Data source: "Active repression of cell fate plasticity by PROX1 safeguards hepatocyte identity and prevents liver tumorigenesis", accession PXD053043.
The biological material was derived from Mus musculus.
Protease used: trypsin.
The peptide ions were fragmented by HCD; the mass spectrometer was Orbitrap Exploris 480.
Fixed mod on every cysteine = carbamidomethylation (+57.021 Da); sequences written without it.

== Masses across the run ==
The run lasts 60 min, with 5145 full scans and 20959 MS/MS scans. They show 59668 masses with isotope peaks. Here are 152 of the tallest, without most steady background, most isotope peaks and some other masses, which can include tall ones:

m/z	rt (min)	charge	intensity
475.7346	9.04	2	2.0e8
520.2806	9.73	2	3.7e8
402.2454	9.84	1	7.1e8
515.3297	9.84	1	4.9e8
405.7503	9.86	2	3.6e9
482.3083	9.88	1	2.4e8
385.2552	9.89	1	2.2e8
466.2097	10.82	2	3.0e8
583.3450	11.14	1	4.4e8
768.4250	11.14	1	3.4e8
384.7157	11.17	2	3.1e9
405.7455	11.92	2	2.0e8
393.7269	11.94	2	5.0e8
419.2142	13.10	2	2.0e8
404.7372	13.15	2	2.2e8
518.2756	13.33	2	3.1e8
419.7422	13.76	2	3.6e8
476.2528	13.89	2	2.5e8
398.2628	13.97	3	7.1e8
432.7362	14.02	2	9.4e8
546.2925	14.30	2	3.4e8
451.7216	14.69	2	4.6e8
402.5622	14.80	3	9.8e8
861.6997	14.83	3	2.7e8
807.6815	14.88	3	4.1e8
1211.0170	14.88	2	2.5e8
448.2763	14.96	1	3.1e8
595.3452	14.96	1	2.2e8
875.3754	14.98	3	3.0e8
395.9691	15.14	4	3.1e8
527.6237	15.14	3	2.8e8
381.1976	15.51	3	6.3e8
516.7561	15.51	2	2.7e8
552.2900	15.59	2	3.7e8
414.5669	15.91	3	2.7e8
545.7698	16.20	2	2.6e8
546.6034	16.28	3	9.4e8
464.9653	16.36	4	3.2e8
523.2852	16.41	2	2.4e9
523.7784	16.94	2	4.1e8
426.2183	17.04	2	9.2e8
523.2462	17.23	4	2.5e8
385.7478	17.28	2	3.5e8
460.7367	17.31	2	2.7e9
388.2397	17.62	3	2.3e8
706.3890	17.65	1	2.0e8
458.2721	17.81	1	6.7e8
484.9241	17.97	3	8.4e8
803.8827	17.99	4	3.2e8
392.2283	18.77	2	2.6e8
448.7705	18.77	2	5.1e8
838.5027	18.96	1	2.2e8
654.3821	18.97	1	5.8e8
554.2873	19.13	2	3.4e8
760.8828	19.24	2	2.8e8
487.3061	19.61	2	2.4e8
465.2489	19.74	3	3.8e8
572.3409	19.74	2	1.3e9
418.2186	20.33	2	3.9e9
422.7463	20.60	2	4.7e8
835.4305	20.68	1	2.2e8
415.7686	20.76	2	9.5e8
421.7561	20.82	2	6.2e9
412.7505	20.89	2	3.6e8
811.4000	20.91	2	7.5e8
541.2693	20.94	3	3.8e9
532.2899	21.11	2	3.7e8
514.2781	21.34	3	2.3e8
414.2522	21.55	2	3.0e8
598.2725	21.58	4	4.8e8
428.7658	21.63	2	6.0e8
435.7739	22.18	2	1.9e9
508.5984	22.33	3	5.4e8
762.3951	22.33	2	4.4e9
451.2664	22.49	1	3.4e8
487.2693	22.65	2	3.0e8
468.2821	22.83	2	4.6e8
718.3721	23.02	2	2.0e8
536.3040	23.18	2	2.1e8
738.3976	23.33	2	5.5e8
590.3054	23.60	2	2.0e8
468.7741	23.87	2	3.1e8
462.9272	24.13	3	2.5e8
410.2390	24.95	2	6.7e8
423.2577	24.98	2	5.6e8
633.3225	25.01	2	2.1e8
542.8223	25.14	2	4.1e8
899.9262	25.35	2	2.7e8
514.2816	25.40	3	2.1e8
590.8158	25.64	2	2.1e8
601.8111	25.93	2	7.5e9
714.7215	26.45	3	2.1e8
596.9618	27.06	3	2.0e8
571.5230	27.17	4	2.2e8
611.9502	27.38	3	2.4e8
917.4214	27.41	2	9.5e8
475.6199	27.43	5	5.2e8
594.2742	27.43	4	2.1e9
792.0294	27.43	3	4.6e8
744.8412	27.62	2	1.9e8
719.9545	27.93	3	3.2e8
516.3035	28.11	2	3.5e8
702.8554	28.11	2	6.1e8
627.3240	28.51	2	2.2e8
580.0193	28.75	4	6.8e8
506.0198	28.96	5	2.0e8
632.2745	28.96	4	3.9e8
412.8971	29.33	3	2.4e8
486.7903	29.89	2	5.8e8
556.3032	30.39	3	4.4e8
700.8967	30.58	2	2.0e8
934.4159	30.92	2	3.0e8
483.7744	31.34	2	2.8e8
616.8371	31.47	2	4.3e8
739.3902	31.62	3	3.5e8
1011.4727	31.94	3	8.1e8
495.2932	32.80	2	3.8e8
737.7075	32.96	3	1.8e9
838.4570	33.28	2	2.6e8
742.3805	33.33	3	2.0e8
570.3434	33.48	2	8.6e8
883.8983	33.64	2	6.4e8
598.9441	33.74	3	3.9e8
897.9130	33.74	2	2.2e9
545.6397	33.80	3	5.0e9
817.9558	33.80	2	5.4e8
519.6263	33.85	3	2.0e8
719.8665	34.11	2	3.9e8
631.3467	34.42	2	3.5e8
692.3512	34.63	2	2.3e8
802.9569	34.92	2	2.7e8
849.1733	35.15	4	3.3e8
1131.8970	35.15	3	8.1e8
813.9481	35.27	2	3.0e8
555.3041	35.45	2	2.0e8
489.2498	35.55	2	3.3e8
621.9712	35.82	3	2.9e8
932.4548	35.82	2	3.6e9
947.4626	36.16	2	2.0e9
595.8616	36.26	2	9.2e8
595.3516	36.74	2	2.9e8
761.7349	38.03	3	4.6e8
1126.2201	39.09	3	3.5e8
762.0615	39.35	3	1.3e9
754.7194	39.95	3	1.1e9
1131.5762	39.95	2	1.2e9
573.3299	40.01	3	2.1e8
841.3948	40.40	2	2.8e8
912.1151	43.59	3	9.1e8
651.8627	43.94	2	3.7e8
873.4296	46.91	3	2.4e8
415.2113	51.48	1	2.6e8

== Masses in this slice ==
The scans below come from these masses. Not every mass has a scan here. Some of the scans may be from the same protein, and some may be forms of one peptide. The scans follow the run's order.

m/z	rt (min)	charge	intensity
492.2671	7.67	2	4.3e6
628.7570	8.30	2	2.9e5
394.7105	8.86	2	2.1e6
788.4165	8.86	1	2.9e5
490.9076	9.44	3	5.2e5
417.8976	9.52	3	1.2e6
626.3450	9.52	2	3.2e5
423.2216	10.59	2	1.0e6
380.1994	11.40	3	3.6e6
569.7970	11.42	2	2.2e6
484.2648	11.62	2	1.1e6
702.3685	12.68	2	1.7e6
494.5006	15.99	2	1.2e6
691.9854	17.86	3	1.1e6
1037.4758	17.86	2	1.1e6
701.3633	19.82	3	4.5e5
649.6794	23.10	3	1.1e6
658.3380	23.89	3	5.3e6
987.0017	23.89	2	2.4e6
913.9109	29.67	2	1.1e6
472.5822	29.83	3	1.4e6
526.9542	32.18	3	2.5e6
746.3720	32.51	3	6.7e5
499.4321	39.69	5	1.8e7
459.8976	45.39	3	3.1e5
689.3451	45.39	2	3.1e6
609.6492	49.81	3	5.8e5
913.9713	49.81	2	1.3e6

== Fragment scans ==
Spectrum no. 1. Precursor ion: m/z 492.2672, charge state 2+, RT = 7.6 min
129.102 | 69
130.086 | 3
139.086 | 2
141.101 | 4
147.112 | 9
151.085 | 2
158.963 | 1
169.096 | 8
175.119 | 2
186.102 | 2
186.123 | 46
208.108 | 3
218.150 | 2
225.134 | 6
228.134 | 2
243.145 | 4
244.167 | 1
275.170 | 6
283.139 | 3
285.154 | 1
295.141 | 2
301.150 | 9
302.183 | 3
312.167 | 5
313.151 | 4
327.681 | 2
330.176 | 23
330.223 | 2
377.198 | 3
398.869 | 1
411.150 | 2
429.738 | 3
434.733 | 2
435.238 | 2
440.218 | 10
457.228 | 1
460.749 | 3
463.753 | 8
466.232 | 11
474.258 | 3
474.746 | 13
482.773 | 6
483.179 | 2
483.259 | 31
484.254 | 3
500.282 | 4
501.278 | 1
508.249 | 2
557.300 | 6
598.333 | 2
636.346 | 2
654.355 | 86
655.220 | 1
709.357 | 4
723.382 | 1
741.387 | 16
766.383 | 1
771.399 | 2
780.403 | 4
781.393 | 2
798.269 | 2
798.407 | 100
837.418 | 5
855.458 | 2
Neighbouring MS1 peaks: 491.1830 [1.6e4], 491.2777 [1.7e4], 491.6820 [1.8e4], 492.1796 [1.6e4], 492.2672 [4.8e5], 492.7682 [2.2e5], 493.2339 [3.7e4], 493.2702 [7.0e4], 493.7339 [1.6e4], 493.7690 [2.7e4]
First choice: GKGSPGPQGAK
Certainty: very high, 99%
Alternative assignments: none close
Protein: Treacle protein (Tcof1, O08784)
Ion assignments: 147.11 -> y1, 218.15 -> y2, 275.17 -> y3, 500.28 -> y5, 557.30 -> y6, 654.36 -> y7, 327.68 -> y7++, 741.39 -> y8, 798.41 -> y9, 463.75 -> y10++, 186.12 -> b2, 243.15 -> b3, 330.18 -> b4, 484.25 -> b6, 709.36 -> b8, 766.38 -> b9, 837.42 -> b10, 129.10 -> y1-H2O, 130.09 -> y1-NH3, 723.38 -> y8-H2O, 780.40 -> y9-H2O, 169.10 -> b2-NH3, 225.13 -> b3-H2O, 312.17 -> b4-H2O, 313.15 -> b4-NH3, 302.18 -> a4, 483.26 -> precursor-H2O++, 283.14 -> int GPQ, 508.25 -> int PGPQGA

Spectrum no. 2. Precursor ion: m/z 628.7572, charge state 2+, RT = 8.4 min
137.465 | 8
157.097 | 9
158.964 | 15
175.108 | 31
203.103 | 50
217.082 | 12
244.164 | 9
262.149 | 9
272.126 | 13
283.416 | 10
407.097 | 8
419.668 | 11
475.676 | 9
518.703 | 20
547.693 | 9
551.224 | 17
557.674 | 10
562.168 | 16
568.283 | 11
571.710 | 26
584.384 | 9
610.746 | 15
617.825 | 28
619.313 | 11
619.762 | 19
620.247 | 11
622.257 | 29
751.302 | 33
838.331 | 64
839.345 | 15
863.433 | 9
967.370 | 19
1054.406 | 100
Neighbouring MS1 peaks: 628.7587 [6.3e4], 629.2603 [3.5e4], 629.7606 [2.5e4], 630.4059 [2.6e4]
First choice: TTSESEACESR
Certainty: very high, 99%
Alternative assignments: none close
Protein: Nucleolar MIF4G domain-containing protein 1 (Nom1, Q3UFM5)
Ion assignments: 262.15 -> y2, 551.22 -> y4, 622.26 -> y5, 751.30 -> y6, 838.33 -> y7, 419.67 -> y7++, 967.37 -> y8, 1054.41 -> y9, 203.10 -> b2, 475.68 -> y8-NH3++, 518.70 -> y9-H2O++, 272.13 -> b3-H2O, 175.11 -> a2, 620.25 -> precursor-NH3++, 217.08 -> int SE

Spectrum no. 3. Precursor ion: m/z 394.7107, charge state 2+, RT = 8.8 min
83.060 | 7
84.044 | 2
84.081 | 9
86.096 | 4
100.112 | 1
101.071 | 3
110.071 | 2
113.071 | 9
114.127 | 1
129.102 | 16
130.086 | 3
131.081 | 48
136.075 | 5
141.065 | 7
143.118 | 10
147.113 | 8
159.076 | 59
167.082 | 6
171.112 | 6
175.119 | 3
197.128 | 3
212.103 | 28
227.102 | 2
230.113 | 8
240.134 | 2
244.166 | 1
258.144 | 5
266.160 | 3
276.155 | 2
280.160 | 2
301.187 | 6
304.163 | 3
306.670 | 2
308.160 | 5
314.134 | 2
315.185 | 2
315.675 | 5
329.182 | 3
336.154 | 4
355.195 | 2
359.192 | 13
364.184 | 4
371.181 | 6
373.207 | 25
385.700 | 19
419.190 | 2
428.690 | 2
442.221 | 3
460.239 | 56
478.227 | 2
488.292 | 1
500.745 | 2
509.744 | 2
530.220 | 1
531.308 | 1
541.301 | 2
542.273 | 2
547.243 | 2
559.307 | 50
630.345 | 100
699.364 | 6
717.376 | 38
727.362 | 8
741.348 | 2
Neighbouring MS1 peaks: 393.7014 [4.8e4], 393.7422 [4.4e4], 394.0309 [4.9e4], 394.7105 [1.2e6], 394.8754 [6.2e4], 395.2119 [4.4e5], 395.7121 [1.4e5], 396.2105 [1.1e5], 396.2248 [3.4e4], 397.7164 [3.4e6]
First choice: ASAVSPEK
Certainty: very high, 99%
Alternative assignments: none close
Protein: Treacle protein (Tcof1, O08784)
Ion assignments: 147.11 -> y1, 276.16 -> y2, 373.21 -> y3, 460.24 -> y4, 559.31 -> y5, 280.16 -> y5++, 630.35 -> y6, 315.68 -> y6++, 717.38 -> y7, 359.19 -> y7++, 159.08 -> b2, 230.11 -> b3, 329.18 -> b4, 129.10 -> y1-H2O, 130.09 -> y1-NH3, 258.14 -> y2-H2O, 355.20 -> y3-H2O, 541.30 -> y5-H2O, 306.67 -> y6-H2O++, 699.36 -> y7-H2O, 141.07 -> b2-H2O, 212.10 -> b3-H2O, 131.08 -> a2, 301.19 -> a4, 143.12 -> int AV-CO, 171.11 -> int AV, 227.10 -> int PE, 314.13 -> int SPE, 84.04 -> immonium E-H2O, 84.08 -> immonium K-NH3

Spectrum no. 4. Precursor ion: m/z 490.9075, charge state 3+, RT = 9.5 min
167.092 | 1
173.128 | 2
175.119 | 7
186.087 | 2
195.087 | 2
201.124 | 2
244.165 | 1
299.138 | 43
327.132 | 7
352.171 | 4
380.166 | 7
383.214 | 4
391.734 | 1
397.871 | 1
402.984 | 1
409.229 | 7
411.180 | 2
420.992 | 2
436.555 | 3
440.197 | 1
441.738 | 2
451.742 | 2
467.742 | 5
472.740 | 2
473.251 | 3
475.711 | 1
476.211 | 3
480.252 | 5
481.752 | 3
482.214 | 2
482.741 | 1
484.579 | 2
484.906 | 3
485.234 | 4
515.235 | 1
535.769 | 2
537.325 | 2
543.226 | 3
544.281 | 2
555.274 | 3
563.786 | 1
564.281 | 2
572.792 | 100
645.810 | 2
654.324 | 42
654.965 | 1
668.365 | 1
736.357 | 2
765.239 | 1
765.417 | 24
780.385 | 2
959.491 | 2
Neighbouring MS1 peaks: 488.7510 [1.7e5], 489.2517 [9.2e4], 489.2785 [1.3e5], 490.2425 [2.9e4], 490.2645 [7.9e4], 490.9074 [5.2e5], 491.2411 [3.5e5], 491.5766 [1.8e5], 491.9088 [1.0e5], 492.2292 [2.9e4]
First choice: YYGQGHPMKPHR
Certainty: very high, 99%
Alternative assignments: none close
Protein: Histone deacetylase 1 (Hdac1, O09106) (or a close relative)
Ion assignments: 175.12 -> y1, 409.23 -> y3, 537.33 -> y4, 668.37 -> y5, 765.42 -> y6, 383.21 -> y6++, 451.74 -> y7++, 959.49 -> y8, 480.25 -> y8++, 544.28 -> y9++, 572.79 -> y10++, 654.32 -> y11++, 327.13 -> b2, 535.77 -> y9-NH3++, 564.28 -> y10-NH3++, 645.81 -> y11-NH3++, 299.14 -> a2, 484.91 -> precursor-H2O+++, 485.23 -> precursor-NH3+++, 167.09 -> int GH-CO, 186.09 -> int GQ, 195.09 -> int GH, 380.17 -> int GQGH

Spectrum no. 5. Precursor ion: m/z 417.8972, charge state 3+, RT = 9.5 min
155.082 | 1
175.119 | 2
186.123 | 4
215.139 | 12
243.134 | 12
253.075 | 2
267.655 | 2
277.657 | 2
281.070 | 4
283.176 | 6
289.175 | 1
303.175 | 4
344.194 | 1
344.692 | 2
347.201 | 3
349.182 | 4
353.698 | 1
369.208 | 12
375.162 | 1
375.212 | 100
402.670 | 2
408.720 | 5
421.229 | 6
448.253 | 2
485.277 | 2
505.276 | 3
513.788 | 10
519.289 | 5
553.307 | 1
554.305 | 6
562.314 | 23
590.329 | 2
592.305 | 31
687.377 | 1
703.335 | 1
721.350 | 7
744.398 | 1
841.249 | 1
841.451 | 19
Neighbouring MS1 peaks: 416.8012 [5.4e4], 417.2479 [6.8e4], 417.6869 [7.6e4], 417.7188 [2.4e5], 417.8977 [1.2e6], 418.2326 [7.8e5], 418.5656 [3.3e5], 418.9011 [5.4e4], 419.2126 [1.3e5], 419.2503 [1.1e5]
First choice: GAPGKPGPATATAR
Certainty: very high, 99%
Alternative assignments: none close
Protein: Nucleolar MIF4G domain-containing protein 1 (Nom1, Q3UFM5)
Ion assignments: 175.12 -> y1, 347.20 -> y3, 519.29 -> y5, 590.33 -> y6, 687.38 -> y7, 344.19 -> y7++, 744.40 -> y8, 841.45 -> y9, 421.23 -> y9++, 485.28 -> y10++, 513.79 -> y11++, 562.31 -> y12++, 375.21 -> y12+++, 505.28 -> y11-NH3++, 553.31 -> y12-H2O++, 408.72 -> b10-H2O++, 283.18 -> int PGK

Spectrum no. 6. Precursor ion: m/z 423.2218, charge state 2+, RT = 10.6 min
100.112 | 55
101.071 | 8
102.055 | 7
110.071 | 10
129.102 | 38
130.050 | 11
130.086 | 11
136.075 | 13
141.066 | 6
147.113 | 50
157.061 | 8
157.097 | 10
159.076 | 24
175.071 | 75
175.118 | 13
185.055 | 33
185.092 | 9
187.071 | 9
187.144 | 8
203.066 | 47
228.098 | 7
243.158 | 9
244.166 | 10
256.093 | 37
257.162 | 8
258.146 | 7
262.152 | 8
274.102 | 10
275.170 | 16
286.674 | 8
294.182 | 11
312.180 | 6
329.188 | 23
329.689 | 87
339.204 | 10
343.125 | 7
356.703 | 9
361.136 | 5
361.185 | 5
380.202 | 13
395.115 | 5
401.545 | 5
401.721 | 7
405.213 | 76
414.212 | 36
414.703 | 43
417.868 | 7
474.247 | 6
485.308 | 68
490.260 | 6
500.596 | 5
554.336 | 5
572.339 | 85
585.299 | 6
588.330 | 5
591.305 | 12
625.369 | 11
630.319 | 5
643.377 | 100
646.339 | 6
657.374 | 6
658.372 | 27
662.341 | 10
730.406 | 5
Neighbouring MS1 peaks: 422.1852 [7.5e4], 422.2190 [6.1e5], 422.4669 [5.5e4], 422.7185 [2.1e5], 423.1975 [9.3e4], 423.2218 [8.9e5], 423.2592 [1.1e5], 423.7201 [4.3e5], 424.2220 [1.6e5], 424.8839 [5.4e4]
First choice: DSASPIQK
Certainty: very high, 99%
Alternative assignments: none close
Protein: Treacle protein (Tcof1, O08784)
Ion assignments: 147.11 -> y1, 275.17 -> y2, 485.31 -> y4, 243.16 -> y4++, 572.34 -> y5, 286.67 -> y5++, 643.38 -> y6, 730.41 -> y7, 203.07 -> b2, 274.10 -> b3, 361.14 -> b4, 129.10 -> y1-H2O, 130.09 -> y1-NH3, 257.16 -> y2-H2O, 258.15 -> y2-NH3, 554.34 -> y5-H2O, 625.37 -> y6-H2O, 356.70 -> y7-H2O++, 185.06 -> b2-H2O, 256.09 -> b3-H2O, 343.13 -> b4-H2O, 175.07 -> a2, 414.21 -> precursor-H2O++, 414.70 -> precursor-NH3++, 141.07 -> int SA-H2O, 157.10 -> int SP-CO, 159.08 -> int SA, 185.09 -> int SP, 339.20 -> int PIQ, 101.07 -> immonium Q

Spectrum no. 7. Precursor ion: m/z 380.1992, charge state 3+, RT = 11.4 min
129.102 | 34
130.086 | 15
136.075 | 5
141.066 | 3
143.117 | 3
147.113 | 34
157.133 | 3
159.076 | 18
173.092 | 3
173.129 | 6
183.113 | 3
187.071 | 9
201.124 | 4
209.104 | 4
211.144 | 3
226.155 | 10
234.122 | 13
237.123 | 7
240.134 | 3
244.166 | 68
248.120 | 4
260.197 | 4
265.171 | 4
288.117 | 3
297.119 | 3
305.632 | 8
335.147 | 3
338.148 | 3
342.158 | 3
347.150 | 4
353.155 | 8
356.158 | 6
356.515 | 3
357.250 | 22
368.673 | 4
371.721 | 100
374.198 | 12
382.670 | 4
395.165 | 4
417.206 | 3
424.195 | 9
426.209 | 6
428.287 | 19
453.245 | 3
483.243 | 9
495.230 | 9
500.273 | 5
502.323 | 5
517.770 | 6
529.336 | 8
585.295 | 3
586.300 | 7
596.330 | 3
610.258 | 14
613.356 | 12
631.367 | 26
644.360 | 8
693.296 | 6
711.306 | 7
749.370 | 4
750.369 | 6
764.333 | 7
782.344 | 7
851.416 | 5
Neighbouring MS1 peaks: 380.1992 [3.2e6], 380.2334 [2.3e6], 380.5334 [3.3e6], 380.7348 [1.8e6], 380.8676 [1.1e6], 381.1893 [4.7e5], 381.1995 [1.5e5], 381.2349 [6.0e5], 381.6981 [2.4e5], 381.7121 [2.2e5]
First choice: SQHAADTALPK
Certainty: very high, 99%
Alternative assignments: none close
Protein: Treacle protein (Tcof1, O08784)
Ion assignments: 147.11 -> y1, 244.17 -> y2, 357.25 -> y3, 428.29 -> y4, 529.34 -> y5, 265.17 -> y5++, 644.36 -> y6, 353.16 -> b3, 424.20 -> b4, 495.23 -> b5, 248.12 -> b5++, 610.26 -> b6, 305.63 -> b6++, 711.31 -> b7, 356.16 -> b7++, 782.34 -> b8, 129.10 -> y1-H2O, 130.09 -> y1-NH3, 226.16 -> y2-H2O, 453.25 -> y9-H2O++, 517.77 -> y10-NH3++, 335.15 -> b3-H2O, 297.12 -> b6-NH3++, 693.30 -> b7-H2O, 347.15 -> b7-H2O++, 764.33 -> b8-H2O, 382.67 -> b8-H2O++, 374.20 -> precursor-H2O+++, 159.08 -> int AD-CO, 173.09 -> int TA, 187.07 -> int AD, 209.10 -> int HA, 211.14 -> int LP, 288.12 -> int ADT, 395.17 -> int HAAD

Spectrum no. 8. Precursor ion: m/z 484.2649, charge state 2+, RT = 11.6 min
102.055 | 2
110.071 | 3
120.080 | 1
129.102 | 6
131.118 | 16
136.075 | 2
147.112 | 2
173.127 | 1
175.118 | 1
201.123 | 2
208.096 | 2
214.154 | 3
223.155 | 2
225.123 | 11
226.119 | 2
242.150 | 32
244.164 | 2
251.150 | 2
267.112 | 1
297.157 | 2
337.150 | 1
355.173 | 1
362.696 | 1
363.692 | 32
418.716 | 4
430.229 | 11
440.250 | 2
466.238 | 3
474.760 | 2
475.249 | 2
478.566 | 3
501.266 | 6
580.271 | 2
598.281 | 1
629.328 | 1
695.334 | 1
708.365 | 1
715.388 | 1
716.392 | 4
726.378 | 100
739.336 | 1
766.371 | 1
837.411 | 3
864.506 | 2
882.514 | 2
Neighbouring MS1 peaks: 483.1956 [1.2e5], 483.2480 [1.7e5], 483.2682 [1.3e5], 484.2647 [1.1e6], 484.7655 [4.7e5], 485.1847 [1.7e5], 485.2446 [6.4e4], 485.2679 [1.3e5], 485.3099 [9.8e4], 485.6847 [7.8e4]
First choice: IQPQAPGEK
Certainty: very high, 99%
Alternative assignments: none close
Protein: C2 domain-containing protein 2 (C2cd2, E9Q3C1)
Ion assignments: 147.11 -> y1, 430.23 -> y4, 501.27 -> y5, 629.33 -> y6, 726.38 -> y7, 363.69 -> y7++, 242.15 -> b2, 129.10 -> y1-H2O, 708.37 -> y7-H2O, 837.41 -> y8-NH3, 418.72 -> y8-H2O++, 225.12 -> b2-NH3, 214.15 -> a2, 226.12 -> int QP, 297.16 -> int PQA, 580.27 -> int PQAPGE, 102.06 -> immonium E

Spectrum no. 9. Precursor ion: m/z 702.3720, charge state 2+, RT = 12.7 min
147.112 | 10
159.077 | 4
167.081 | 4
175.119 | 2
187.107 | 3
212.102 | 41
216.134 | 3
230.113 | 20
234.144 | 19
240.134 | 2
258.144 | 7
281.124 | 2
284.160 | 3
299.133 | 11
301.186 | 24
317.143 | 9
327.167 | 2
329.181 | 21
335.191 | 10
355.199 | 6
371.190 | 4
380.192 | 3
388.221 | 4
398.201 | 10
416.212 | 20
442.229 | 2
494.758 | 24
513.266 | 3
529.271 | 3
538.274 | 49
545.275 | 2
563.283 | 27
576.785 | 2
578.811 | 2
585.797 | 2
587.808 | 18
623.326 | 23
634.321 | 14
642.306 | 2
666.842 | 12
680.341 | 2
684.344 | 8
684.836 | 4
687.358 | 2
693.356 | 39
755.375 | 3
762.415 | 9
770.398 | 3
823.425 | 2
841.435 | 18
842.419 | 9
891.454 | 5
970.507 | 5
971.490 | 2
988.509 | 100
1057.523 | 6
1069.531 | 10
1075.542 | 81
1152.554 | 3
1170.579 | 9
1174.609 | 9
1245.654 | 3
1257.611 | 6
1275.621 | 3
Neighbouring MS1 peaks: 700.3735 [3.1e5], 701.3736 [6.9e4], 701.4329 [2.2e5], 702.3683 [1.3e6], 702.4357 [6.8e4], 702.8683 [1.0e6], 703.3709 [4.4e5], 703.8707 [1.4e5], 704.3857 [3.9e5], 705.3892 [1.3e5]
Relative to scan 3, this peptide measures about 615.32 Da heavier. Shared peaks include that scan's b2, b3, b4 and y1. Shifted by that mass, divided by the ion's charge: that scan's y3 to 988.51 (y9 here), y4 to 1075.54 (y10 here), y5 to 1174.61 (y11 here), y5++ to 587.81 (y11++ here), y6 to 1245.65 (y12 here).
First choice: ASAVSPEKAPMTSK
Certainty: high, 90%
Alternative assignments: none close
Protein: Treacle protein (Tcof1, O08784)
Ion assignments: 147.11 -> y1, 234.14 -> y2, 335.19 -> y3, 563.28 -> y5, 634.32 -> y6, 762.42 -> y7, 891.45 -> y8, 988.51 -> y9, 494.76 -> y9++, 1075.54 -> y10, 538.27 -> y10++, 1174.61 -> y11, 587.81 -> y11++, 1245.65 -> y12, 623.33 -> y12++, 666.84 -> y13++, 159.08 -> b2, 230.11 -> b3, 329.18 -> b4, 416.21 -> b5, 513.27 -> b6, 642.31 -> b7, 770.40 -> b8, 841.44 -> b9, 1069.53 -> b11, 1170.58 -> b12, 585.80 -> b12++, 1257.61 -> b13, 216.13 -> y2-H2O, 545.28 -> y5-H2O, 970.51 -> y9-H2O, 971.49 -> y9-NH3, 1057.52 -> y10-H2O, 529.27 -> y10-H2O++, 212.10 -> b3-H2O, 398.20 -> b5-H2O, 823.43 -> b9-H2O, 576.79 -> b12-H2O++, 301.19 -> a4, 388.22 -> a5, 693.36 -> precursor-H2O++, 187.11 -> int VS, 240.13 -> int EK-H2O, 258.14 -> int EK, 284.16 -> int VSP, 442.23 -> int SPEK

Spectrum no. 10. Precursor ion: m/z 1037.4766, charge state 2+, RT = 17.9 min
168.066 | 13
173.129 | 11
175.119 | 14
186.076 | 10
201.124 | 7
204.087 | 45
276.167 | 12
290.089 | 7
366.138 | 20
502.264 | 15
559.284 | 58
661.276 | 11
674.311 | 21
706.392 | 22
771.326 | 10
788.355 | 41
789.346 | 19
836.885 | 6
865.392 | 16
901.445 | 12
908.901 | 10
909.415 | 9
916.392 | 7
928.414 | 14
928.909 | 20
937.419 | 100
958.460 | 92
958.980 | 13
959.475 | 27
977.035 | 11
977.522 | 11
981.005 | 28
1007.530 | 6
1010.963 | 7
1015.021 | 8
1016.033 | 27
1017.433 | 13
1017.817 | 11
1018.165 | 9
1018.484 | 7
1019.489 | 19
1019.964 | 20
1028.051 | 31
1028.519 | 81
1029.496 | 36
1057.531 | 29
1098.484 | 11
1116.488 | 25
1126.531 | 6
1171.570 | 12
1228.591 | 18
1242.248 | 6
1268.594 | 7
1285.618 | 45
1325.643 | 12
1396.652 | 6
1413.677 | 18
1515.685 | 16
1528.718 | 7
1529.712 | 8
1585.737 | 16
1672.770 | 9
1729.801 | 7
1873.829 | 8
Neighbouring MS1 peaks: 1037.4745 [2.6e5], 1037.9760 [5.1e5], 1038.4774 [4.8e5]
First choice: TVGSGSGDQGGNVGLNDGPETR
Certainty: very high, 99%
Alternative assignments: none close
Protein: Nucleolar MIF4G domain-containing protein 1 (Nom1, Q3UFM5)
Ion assignments: 175.12 -> y1, 276.17 -> y2, 502.26 -> y4, 559.28 -> y5, 674.31 -> y6, 788.36 -> y7, 901.45 -> y8, 958.46 -> y9, 1057.53 -> y10, 1171.57 -> y11, 1228.59 -> y12, 1285.62 -> y13, 1413.68 -> y14, 1528.72 -> y15, 1585.74 -> y16, 1672.77 -> y17, 836.89 -> y17++, 1729.80 -> y18, 865.39 -> y18++, 908.90 -> y19++, 1873.83 -> y20, 937.42 -> y20++, 201.12 -> b2, 661.28 -> b8, 789.35 -> b9, 1017.43 -> b12, 1116.49 -> b13, 1515.69 -> b17, 1396.65 -> y14-NH3, 928.41 -> y20-H2O++, 928.91 -> y20-NH3++, 771.33 -> b9-H2O, 1098.48 -> b13-H2O, 1268.59 -> b15-H2O, 173.13 -> a2, 1529.71 -> y15 M+1

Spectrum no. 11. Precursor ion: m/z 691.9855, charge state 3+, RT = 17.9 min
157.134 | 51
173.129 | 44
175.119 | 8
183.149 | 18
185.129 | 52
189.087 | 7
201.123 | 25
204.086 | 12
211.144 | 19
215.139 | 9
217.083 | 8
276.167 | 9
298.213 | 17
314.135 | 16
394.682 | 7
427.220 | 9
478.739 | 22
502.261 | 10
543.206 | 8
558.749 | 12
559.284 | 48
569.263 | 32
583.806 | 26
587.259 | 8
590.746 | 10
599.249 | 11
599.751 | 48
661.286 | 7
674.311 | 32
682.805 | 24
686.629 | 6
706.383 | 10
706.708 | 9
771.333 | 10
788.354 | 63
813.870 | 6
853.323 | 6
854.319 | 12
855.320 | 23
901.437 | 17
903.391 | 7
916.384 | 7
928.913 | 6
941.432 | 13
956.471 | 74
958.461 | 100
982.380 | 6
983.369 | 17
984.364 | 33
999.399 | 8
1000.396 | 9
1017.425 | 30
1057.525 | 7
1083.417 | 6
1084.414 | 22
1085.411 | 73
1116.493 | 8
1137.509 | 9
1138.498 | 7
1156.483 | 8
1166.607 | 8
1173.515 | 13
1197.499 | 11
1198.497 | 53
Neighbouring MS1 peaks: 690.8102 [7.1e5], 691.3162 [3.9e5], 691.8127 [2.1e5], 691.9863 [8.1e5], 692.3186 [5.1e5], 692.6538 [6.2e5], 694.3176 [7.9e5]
The same neutral mass as scan 10, in a different charge state and at about the same time. Recurring here: that scan's y2, y4, y5, y6, y7, y8, y9 and y10.
First choice: TVGSGSGDQGGNVGLNDGPETR
Certainty: very high, 99%
Alternative assignments: none close
Protein: Nucleolar MIF4G domain-containing protein 1 (Nom1, Q3UFM5)
Ion assignments: 175.12 -> y1, 276.17 -> y2, 502.26 -> y4, 559.28 -> y5, 674.31 -> y6, 788.35 -> y7, 394.68 -> y7++, 901.44 -> y8, 958.46 -> y9, 1057.53 -> y10, 201.12 -> b2, 661.29 -> b8, 1017.43 -> b12, 1116.49 -> b13, 1173.52 -> b14, 941.43 -> y9-NH3, 928.91 -> y20-NH3++, 771.33 -> b9-H2O, 1000.40 -> b12-NH3, 1156.48 -> b14-NH3, 173.13 -> a2

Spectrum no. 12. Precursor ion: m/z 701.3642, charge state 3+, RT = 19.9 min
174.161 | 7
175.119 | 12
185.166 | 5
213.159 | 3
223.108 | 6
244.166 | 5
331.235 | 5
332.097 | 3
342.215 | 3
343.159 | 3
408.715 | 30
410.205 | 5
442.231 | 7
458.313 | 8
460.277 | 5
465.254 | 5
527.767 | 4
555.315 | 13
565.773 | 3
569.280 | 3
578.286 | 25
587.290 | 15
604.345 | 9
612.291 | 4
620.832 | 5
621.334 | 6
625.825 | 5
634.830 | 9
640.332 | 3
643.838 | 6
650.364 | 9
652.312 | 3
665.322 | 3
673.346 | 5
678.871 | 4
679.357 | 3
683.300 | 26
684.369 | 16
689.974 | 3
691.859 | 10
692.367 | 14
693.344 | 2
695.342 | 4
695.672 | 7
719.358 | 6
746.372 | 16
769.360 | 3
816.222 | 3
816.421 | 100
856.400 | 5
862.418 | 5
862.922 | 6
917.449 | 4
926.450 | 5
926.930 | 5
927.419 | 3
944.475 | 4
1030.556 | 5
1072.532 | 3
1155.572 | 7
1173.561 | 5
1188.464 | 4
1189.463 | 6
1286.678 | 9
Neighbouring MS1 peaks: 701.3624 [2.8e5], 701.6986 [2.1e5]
First choice: KSTSSSPAPTQTLPN[Deamidated]SITQR
Certainty: high, 90%
Alternative assignments: none close
Protein: Treacle protein (Tcof1, O08784)
Ion assignments: 175.12 -> y1, 604.35 -> y5, 719.36 -> y6, 816.42 -> y7, 408.72 -> y7++, 465.25 -> y8++, 1030.56 -> y9, 678.87 -> y12++, 578.29 -> b6, 746.37 -> b8, 944.48 -> b10, 1072.53 -> b11, 1173.56 -> b12, 587.29 -> b12++, 1286.68 -> b13, 643.84 -> b13++, 692.37 -> b14++, 621.33 -> y11-H2O++, 926.45 -> b10-H2O, 527.77 -> b11-H2O++, 1155.57 -> b12-H2O, 634.83 -> b13-H2O++

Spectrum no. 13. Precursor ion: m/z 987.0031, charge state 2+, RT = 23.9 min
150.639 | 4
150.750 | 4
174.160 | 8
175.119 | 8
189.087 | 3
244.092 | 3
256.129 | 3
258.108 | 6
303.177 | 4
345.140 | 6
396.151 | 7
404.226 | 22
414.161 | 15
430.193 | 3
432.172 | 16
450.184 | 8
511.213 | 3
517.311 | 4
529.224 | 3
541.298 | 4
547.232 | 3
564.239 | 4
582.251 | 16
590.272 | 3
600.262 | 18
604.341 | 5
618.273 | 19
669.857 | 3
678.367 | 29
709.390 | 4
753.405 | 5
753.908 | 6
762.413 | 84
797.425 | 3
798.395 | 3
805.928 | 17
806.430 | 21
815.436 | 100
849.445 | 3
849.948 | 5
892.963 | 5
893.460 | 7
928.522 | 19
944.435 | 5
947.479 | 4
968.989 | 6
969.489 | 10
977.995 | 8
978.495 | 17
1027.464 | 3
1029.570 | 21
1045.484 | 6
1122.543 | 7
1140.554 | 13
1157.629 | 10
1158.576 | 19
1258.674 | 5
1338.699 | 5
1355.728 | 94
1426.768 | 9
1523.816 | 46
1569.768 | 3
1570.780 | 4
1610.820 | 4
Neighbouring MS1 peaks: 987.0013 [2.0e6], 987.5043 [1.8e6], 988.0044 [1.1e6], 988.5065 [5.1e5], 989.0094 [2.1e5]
First choice: STSSSPAPTQTLPNSITQR
Certainty: very high, 99%
Alternative assignments: none close
Protein: Treacle protein (Tcof1, O08784)
Ion assignments: 175.12 -> y1, 303.18 -> y2, 404.23 -> y3, 517.31 -> y4, 604.34 -> y5, 815.44 -> y7, 928.52 -> y8, 1029.57 -> y9, 1157.63 -> y10, 1258.67 -> y11, 1355.73 -> y12, 678.37 -> y12++, 1426.77 -> y13, 1523.82 -> y14, 762.41 -> y14++, 805.93 -> y15++, 849.45 -> y16++, 892.96 -> y17++, 189.09 -> b2, 450.18 -> b5, 547.23 -> b6, 618.27 -> b7, 944.44 -> b10, 1045.48 -> b11, 1569.77 -> b16, 797.43 -> y7-H2O, 1338.70 -> y12-NH3, 669.86 -> y12-NH3++, 753.41 -> y14-H2O++, 258.11 -> b3-H2O, 345.14 -> b4-H2O, 432.17 -> b5-H2O, 529.22 -> b6-H2O, 600.26 -> b7-H2O, 1027.46 -> b11-H2O, 1140.55 -> b12-H2O, 978.00 -> precursor-H2O++, 978.50 -> precursor-NH3++, 256.13 -> int SPA, 541.30 -> int PTQTL, 753.91 -> y14-H2O++ M+1, 806.43 -> y15++ M+1, 849.95 -> y16++ M+1, 893.46 -> y17++ M+1, 1570.78 -> b16 M+1

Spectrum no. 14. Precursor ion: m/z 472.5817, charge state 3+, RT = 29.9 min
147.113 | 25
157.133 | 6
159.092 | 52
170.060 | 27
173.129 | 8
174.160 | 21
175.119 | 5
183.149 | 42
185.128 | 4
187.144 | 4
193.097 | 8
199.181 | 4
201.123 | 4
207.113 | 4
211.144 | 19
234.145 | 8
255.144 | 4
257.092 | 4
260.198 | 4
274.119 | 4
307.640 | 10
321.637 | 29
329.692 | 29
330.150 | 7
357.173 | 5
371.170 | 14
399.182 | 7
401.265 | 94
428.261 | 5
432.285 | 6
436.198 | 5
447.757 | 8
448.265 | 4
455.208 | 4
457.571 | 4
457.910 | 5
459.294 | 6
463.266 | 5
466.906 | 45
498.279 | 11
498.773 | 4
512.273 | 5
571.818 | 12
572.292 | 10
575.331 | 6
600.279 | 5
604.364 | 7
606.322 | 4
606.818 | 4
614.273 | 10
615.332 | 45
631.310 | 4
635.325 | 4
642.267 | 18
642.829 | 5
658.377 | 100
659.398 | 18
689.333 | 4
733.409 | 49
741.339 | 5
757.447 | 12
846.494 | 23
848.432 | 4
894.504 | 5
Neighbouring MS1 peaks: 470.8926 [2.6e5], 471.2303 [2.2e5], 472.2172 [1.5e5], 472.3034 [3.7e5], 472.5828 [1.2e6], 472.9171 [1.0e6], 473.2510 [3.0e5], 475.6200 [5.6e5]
First choice: WSFTHVPETAIK
Certainty: very high, 99%
Alternative assignments: none close
Protein: C2 domain-containing protein 2 (C2cd2, E9Q3C1)
Ion assignments: 147.11 -> y1, 260.20 -> y2, 432.29 -> y4, 658.38 -> y6, 329.69 -> y6++, 757.45 -> y7, 894.50 -> y8, 447.76 -> y8++, 498.28 -> y9++, 571.82 -> y10++, 615.33 -> y11++, 274.12 -> b2, 330.15 -> b5++, 635.33 -> b11++, 606.32 -> y11-H2O++, 606.82 -> y11-NH3++, 466.91 -> precursor-NH3+++, 157.13 -> int AI-CO, 185.13 -> int AI, 512.27 -> int PETAI, 159.09 -> immonium W

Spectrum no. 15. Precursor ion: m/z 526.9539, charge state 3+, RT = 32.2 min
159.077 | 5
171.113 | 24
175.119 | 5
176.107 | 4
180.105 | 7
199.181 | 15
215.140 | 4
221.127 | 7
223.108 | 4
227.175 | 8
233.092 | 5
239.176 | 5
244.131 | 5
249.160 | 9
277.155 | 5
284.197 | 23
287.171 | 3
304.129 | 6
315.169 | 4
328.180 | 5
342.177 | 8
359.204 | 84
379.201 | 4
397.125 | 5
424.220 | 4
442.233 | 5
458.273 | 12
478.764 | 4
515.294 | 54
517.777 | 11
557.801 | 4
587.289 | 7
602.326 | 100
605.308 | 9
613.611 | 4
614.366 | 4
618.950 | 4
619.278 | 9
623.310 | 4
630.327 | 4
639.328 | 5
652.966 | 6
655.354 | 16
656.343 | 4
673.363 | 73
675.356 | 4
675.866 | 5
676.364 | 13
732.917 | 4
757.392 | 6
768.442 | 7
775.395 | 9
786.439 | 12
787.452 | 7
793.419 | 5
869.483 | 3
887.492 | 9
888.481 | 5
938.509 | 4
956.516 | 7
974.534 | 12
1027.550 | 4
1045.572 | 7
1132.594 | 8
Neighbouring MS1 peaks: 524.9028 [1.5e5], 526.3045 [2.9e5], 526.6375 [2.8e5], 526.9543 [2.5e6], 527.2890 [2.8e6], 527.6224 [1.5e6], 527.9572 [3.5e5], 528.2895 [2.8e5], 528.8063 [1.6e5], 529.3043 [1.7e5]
First choice: GLIYSASTLASGVPSR
Certainty: moderate, 75%
Alternative assignments: none close
Ion assignments: 175.12 -> y1, 359.20 -> y3, 180.11 -> y3++, 458.27 -> y4, 515.29 -> y5, 602.33 -> y6, 673.36 -> y7, 786.44 -> y8, 887.49 -> y9, 974.53 -> y10, 1045.57 -> y11, 1132.59 -> y12, 171.11 -> b2, 284.20 -> b3, 342.18 -> y3-NH3, 221.13 -> y4-NH3++, 655.35 -> y7-H2O, 656.34 -> y7-NH3, 328.18 -> y7-H2O++, 768.44 -> y8-H2O, 869.48 -> y9-H2O, 956.52 -> y10-H2O, 478.76 -> y10-H2O++, 1027.55 -> y11-H2O, 557.80 -> y12-H2O++, 639.33 -> y13-H2O++, 775.40 -> b8-H2O, 888.48 -> b9-H2O, 159.08 -> int SA, 199.18 -> int LI-CO, 215.14 -> int TL, 227.18 -> int LI, 244.13 -> int SGV, 249.16 -> int IY-CO, 277.16 -> int IY, 315.17 -> int ASGV

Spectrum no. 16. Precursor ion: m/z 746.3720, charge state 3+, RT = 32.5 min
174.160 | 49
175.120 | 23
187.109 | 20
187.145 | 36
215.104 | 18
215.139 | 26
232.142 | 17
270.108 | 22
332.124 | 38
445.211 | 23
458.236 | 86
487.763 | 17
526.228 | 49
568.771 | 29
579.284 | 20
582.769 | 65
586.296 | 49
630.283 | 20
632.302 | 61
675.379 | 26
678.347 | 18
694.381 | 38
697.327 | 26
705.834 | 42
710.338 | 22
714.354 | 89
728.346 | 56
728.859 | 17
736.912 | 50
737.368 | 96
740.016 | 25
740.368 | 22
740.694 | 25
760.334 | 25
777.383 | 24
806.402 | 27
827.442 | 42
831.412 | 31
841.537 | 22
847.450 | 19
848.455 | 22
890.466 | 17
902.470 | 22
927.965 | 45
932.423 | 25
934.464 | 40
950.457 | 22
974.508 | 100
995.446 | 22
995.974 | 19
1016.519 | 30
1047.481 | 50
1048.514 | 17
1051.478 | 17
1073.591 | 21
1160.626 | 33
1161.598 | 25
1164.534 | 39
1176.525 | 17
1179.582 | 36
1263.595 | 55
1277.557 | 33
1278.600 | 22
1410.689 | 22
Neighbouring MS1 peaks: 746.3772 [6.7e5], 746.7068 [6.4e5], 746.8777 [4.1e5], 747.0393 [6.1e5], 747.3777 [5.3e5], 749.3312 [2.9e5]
First choice: DPGLSQSHNDLVFLQQPEGR
Certainty: very high, 99%
Alternative assignments: none close
Protein: C2 domain-containing protein 2 (C2cd2, E9Q3C1)
Ion assignments: 175.12 -> y1, 232.14 -> y2, 458.24 -> y4, 586.30 -> y5, 714.35 -> y6, 827.44 -> y7, 974.51 -> y8, 487.76 -> y8++, 1073.59 -> y9, 927.97 -> y16++, 270.11 -> b3, 526.23 -> b10++, 1164.53 -> b11, 582.77 -> b11++, 1263.60 -> b12, 632.30 -> b12++, 1410.69 -> b13, 705.83 -> b13++, 697.33 -> y6-NH3, 740.37 -> precursor-H2O+++, 740.69 -> precursor-NH3+++

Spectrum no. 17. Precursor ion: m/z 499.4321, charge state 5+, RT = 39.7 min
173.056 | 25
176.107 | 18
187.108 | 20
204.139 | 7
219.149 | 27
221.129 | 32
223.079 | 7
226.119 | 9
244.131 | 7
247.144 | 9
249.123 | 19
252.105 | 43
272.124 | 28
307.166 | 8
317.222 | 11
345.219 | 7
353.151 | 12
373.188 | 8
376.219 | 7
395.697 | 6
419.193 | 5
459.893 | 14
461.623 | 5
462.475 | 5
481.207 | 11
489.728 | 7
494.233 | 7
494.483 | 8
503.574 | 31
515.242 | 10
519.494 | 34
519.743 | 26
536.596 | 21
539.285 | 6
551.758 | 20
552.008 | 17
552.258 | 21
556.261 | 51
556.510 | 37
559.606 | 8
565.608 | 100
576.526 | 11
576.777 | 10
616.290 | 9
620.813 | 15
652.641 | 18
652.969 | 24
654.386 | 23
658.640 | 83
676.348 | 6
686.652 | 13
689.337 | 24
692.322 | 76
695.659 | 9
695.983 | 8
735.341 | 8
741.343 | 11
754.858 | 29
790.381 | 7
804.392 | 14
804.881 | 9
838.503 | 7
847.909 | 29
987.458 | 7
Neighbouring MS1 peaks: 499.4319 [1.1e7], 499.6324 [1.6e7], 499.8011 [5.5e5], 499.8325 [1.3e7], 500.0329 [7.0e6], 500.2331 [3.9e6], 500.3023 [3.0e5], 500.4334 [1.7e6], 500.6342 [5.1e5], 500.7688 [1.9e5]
First choice: none found

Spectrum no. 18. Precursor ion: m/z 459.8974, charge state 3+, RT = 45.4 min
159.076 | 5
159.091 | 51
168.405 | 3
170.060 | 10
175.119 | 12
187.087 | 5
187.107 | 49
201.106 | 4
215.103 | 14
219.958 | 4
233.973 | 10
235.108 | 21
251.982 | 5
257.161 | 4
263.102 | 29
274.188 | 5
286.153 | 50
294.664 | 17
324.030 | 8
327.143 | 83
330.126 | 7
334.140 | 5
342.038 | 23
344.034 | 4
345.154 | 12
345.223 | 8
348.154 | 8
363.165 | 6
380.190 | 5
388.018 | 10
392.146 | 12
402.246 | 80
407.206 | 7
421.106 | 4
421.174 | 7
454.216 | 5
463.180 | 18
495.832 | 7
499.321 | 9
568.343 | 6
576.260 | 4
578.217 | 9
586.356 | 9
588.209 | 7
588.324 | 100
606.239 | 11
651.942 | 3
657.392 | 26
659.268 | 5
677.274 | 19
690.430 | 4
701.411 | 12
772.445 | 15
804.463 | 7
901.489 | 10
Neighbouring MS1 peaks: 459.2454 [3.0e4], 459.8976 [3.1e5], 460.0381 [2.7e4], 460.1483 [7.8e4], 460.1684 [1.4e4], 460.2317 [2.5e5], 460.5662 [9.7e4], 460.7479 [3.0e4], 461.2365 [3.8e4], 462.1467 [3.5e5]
First choice: DVDFEAIWGAVR
Certainty: very high, 99%
Alternative assignments: none close
Protein: Uricase (Uox, P25688)
Ion assignments: 175.12 -> y1, 274.19 -> y2, 345.22 -> y3, 402.25 -> y4, 588.32 -> y5, 294.66 -> y5++, 701.41 -> y6, 772.45 -> y7, 901.49 -> y8, 215.10 -> b2, 330.13 -> b3, 606.24 -> b5, 677.27 -> b6, 257.16 -> y2-NH3, 286.15 -> y5-NH3++, 659.27 -> b6-H2O, 187.11 -> a2, 454.22 -> precursor-NH3+++, 235.11 -> int DF-CO, 263.10 -> int DF, 348.15 -> int FEA, 392.15 -> int DFE, 463.18 -> int DFEA, 159.09 -> immonium W

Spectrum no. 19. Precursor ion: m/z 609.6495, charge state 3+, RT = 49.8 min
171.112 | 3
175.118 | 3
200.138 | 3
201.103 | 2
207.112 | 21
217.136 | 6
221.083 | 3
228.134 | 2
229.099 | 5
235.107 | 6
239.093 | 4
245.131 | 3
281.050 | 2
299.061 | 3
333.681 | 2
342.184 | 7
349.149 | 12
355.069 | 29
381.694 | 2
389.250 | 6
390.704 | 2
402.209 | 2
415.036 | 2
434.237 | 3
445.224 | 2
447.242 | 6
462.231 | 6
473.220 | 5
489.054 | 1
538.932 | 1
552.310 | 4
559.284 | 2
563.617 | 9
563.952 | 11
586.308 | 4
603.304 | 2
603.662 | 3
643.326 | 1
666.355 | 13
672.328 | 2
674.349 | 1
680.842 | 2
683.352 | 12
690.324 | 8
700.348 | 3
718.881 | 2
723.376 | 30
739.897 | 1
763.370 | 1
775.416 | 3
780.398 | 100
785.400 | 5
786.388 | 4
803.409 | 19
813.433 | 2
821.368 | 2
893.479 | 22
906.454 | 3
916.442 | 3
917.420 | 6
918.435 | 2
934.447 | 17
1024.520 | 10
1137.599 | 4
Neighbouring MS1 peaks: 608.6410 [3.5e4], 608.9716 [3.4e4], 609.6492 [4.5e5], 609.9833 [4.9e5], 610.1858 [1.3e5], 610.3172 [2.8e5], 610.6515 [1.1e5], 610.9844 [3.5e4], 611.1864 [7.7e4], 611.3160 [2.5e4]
First choice: SFNLPMLMLGGGGYTIR
Certainty: very high, 99%
Alternative assignments: none close
Protein: Histone deacetylase 1 (Hdac1, O09106)
Ion assignments: 175.12 -> y1, 389.25 -> y3, 552.31 -> y4, 666.36 -> y6, 333.68 -> y6++, 723.38 -> y7, 780.40 -> y8, 390.70 -> y8++, 893.48 -> y9, 447.24 -> y9++, 1024.52 -> y10, 1137.60 -> y11, 683.35 -> y13++, 739.90 -> y14++, 235.11 -> b2, 349.15 -> b3, 462.23 -> b4, 559.28 -> b5, 690.32 -> b6, 803.41 -> b7, 934.45 -> b8, 763.37 -> y8-NH3, 381.69 -> y8-H2O++, 674.35 -> y13-H2O++, 785.40 -> b7-H2O, 786.39 -> b7-NH3, 916.44 -> b8-H2O, 917.42 -> b8-NH3, 207.11 -> a2, 434.24 -> a4, 775.42 -> a7, 906.45 -> a8, 171.11 -> int LG, 200.14 -> int NL-CO, 201.10 -> int PM-CO, 217.14 -> int ML-CO, 228.13 -> int NL, 229.10 -> int PM, 245.13 -> int ML, 342.18 -> int LPM, 473.22 -> int PMLM, 586.31 -> int PMLML, 643.33 -> int PMLMLG

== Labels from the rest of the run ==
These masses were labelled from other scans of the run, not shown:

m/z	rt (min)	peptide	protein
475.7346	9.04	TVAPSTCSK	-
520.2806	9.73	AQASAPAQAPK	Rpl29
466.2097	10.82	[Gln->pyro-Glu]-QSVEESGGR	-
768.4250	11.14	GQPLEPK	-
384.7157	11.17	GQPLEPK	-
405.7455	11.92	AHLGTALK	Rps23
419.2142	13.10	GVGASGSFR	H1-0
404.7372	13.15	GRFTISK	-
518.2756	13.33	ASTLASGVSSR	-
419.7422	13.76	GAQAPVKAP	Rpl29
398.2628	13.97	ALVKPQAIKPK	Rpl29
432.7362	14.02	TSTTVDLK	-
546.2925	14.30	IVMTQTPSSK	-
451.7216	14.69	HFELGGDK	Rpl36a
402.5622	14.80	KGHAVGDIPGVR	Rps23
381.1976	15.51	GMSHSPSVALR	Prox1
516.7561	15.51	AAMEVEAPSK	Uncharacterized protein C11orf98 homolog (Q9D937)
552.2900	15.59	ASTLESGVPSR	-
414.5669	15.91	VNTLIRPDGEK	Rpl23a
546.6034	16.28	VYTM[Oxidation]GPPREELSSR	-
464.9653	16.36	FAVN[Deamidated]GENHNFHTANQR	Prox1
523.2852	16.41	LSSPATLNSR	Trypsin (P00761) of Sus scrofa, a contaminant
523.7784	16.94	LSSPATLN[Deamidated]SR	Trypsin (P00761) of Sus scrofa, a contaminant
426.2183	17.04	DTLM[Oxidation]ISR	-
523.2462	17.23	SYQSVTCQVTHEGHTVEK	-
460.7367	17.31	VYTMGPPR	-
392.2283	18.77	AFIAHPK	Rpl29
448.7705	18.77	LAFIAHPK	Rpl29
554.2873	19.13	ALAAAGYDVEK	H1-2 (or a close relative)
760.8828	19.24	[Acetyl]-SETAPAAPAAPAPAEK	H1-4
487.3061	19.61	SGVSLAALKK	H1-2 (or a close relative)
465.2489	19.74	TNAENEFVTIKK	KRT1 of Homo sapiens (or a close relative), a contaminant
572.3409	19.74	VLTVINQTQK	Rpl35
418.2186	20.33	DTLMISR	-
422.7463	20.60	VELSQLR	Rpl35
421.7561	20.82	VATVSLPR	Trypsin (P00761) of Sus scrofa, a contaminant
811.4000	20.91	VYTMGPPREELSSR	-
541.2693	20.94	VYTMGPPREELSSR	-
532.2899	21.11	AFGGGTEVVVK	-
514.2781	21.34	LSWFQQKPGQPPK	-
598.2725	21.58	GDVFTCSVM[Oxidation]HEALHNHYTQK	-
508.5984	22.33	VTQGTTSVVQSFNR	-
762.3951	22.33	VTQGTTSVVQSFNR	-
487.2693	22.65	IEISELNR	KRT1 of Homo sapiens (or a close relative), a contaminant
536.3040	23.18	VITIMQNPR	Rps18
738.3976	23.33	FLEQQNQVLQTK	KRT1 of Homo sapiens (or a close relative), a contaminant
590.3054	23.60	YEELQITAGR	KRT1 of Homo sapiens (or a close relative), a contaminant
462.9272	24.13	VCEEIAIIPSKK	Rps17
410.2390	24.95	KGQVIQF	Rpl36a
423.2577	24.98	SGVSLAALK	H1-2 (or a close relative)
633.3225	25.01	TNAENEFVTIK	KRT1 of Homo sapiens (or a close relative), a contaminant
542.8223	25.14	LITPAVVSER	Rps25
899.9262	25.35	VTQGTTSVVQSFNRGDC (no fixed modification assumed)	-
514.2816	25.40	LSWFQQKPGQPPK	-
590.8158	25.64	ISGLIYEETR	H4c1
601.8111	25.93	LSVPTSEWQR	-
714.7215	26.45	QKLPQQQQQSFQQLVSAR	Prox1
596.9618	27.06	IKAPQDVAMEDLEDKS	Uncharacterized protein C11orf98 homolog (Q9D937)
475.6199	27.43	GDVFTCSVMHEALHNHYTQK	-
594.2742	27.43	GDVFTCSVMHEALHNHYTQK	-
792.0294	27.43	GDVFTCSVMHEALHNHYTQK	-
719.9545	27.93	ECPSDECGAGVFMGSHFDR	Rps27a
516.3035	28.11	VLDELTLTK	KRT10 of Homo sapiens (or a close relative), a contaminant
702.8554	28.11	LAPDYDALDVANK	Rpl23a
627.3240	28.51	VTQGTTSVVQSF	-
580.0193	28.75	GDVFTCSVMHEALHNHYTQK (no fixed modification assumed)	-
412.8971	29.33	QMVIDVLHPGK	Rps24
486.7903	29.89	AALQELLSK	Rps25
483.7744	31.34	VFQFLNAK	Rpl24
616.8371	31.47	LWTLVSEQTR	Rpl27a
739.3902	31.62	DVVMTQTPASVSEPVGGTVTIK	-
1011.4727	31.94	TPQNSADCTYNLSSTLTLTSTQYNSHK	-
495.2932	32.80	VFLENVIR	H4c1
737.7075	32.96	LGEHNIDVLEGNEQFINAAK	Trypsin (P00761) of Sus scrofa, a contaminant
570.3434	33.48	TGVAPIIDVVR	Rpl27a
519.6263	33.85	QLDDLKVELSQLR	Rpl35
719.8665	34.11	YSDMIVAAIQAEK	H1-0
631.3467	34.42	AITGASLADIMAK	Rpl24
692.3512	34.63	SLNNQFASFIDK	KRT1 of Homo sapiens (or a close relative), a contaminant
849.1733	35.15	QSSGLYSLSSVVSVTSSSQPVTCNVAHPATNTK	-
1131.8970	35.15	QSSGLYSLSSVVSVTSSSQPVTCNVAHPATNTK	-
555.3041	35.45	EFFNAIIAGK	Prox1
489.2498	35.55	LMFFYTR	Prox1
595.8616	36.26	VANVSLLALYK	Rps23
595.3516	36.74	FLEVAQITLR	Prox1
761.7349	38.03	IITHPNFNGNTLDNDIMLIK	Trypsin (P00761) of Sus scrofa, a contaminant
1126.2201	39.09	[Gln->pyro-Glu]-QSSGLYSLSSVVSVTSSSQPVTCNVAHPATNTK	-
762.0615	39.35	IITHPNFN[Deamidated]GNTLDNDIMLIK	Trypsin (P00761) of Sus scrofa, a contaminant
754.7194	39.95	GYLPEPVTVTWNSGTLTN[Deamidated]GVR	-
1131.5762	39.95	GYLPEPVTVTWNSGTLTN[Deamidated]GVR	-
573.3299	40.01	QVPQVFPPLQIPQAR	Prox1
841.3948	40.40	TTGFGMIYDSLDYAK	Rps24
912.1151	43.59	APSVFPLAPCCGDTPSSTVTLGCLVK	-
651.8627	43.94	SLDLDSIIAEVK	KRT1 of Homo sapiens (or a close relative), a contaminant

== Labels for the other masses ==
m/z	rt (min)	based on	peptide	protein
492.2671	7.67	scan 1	GKGSPGPQGAK	Tcof1
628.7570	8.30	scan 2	TTSESEACESR	Nom1
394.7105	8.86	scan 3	ASAVSPEK	Tcof1
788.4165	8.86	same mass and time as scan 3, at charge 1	ASAVSPEK	Tcof1
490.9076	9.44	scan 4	YYGQGHPMKPHR	Hdac1 (or a close relative)
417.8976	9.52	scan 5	GAPGKPGPATATAR	Nom1
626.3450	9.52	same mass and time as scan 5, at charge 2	GAPGKPGPATATAR	Nom1
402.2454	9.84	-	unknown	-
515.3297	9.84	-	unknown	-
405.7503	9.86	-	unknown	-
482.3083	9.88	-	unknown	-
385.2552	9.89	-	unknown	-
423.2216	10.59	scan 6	DSASPIQK	Tcof1
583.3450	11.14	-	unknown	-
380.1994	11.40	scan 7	SQHAADTALPK	Tcof1
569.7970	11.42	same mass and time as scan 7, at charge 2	SQHAADTALPK	Tcof1
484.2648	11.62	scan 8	IQPQAPGEK	C2cd2
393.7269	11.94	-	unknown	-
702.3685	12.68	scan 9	ASAVSPEKAPMTSK	Tcof1
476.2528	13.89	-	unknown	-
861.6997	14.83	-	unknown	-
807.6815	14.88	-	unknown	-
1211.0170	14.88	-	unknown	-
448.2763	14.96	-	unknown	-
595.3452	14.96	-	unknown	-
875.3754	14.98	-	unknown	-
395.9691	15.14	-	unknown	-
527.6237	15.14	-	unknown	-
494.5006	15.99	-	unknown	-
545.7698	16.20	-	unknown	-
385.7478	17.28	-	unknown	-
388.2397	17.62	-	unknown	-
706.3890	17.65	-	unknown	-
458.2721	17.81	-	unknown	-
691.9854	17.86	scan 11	TVGSGSGDQGGNVGLNDGPETR	Nom1
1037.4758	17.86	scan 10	TVGSGSGDQGGNVGLNDGPETR	Nom1
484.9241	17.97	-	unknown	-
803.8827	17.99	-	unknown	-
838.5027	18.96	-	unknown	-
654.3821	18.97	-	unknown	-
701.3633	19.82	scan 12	KSTSSSPAPTQTLPN[Deamidated]SITQR	Tcof1
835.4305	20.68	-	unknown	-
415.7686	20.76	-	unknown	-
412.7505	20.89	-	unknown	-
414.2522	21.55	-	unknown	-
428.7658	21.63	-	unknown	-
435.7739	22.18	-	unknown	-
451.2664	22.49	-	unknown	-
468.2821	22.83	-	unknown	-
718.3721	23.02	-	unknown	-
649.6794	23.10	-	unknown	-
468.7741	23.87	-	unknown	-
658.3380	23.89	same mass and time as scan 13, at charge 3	STSSSPAPTQTLPNSITQR	Tcof1
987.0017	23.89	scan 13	STSSSPAPTQTLPNSITQR	Tcof1
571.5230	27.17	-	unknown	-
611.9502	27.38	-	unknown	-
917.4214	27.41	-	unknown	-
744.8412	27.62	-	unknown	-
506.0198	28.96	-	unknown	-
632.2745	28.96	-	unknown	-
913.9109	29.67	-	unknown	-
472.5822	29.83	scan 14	WSFTHVPETAIK	C2cd2
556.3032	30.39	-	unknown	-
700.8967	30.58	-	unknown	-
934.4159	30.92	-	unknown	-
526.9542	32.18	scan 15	GLIYSASTLASGVPSR (uncertain)	-
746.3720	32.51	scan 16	DPGLSQSHNDLVFLQQPEGR	C2cd2
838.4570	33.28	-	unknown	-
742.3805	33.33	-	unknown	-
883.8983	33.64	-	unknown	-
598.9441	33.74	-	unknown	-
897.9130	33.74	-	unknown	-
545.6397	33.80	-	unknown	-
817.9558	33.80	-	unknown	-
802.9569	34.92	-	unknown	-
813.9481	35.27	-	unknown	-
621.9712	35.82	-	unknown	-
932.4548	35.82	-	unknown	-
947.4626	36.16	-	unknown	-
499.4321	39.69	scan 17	unknown	-
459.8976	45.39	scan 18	DVDFEAIWGAVR	Uox
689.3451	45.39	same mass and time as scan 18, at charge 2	DVDFEAIWGAVR	Uox
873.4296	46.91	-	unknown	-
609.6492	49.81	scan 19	SFNLPMLMLGGGGYTIR	Hdac1
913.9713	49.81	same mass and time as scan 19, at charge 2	SFNLPMLMLGGGGYTIR	Hdac1
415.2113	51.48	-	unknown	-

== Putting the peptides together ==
- Scans 1, 3, 6, 7, 9, 12 and 13: 7 peptides of Treacle protein (Tcof1, O08784). These scans cover residues 1093-1103, 1123-1142, 1212-1225, 1239-1249 and 1300-1307 of its 1320 residues.
- Scans 2, 5, 10 and 11: 3 peptides of Nucleolar MIF4G domain-containing protein 1 (Nom1, Q3UFM5). These scans cover residues 58-68, 101-122 and 162-175 of its 854 residues.
- Scans 4 and 19: 2 peptides of Histone deacetylase 1 (Hdac1, O09106). These scans cover residues 23-34 and 290-306 of its 482 residues. 1 of the peptides could also come from a close relative.
- Scans 8, 14 and 16: 3 peptides of C2 domain-containing protein 2 (C2cd2, E9Q3C1). These scans cover residues 176-196 and 643-662 of its 696 residues.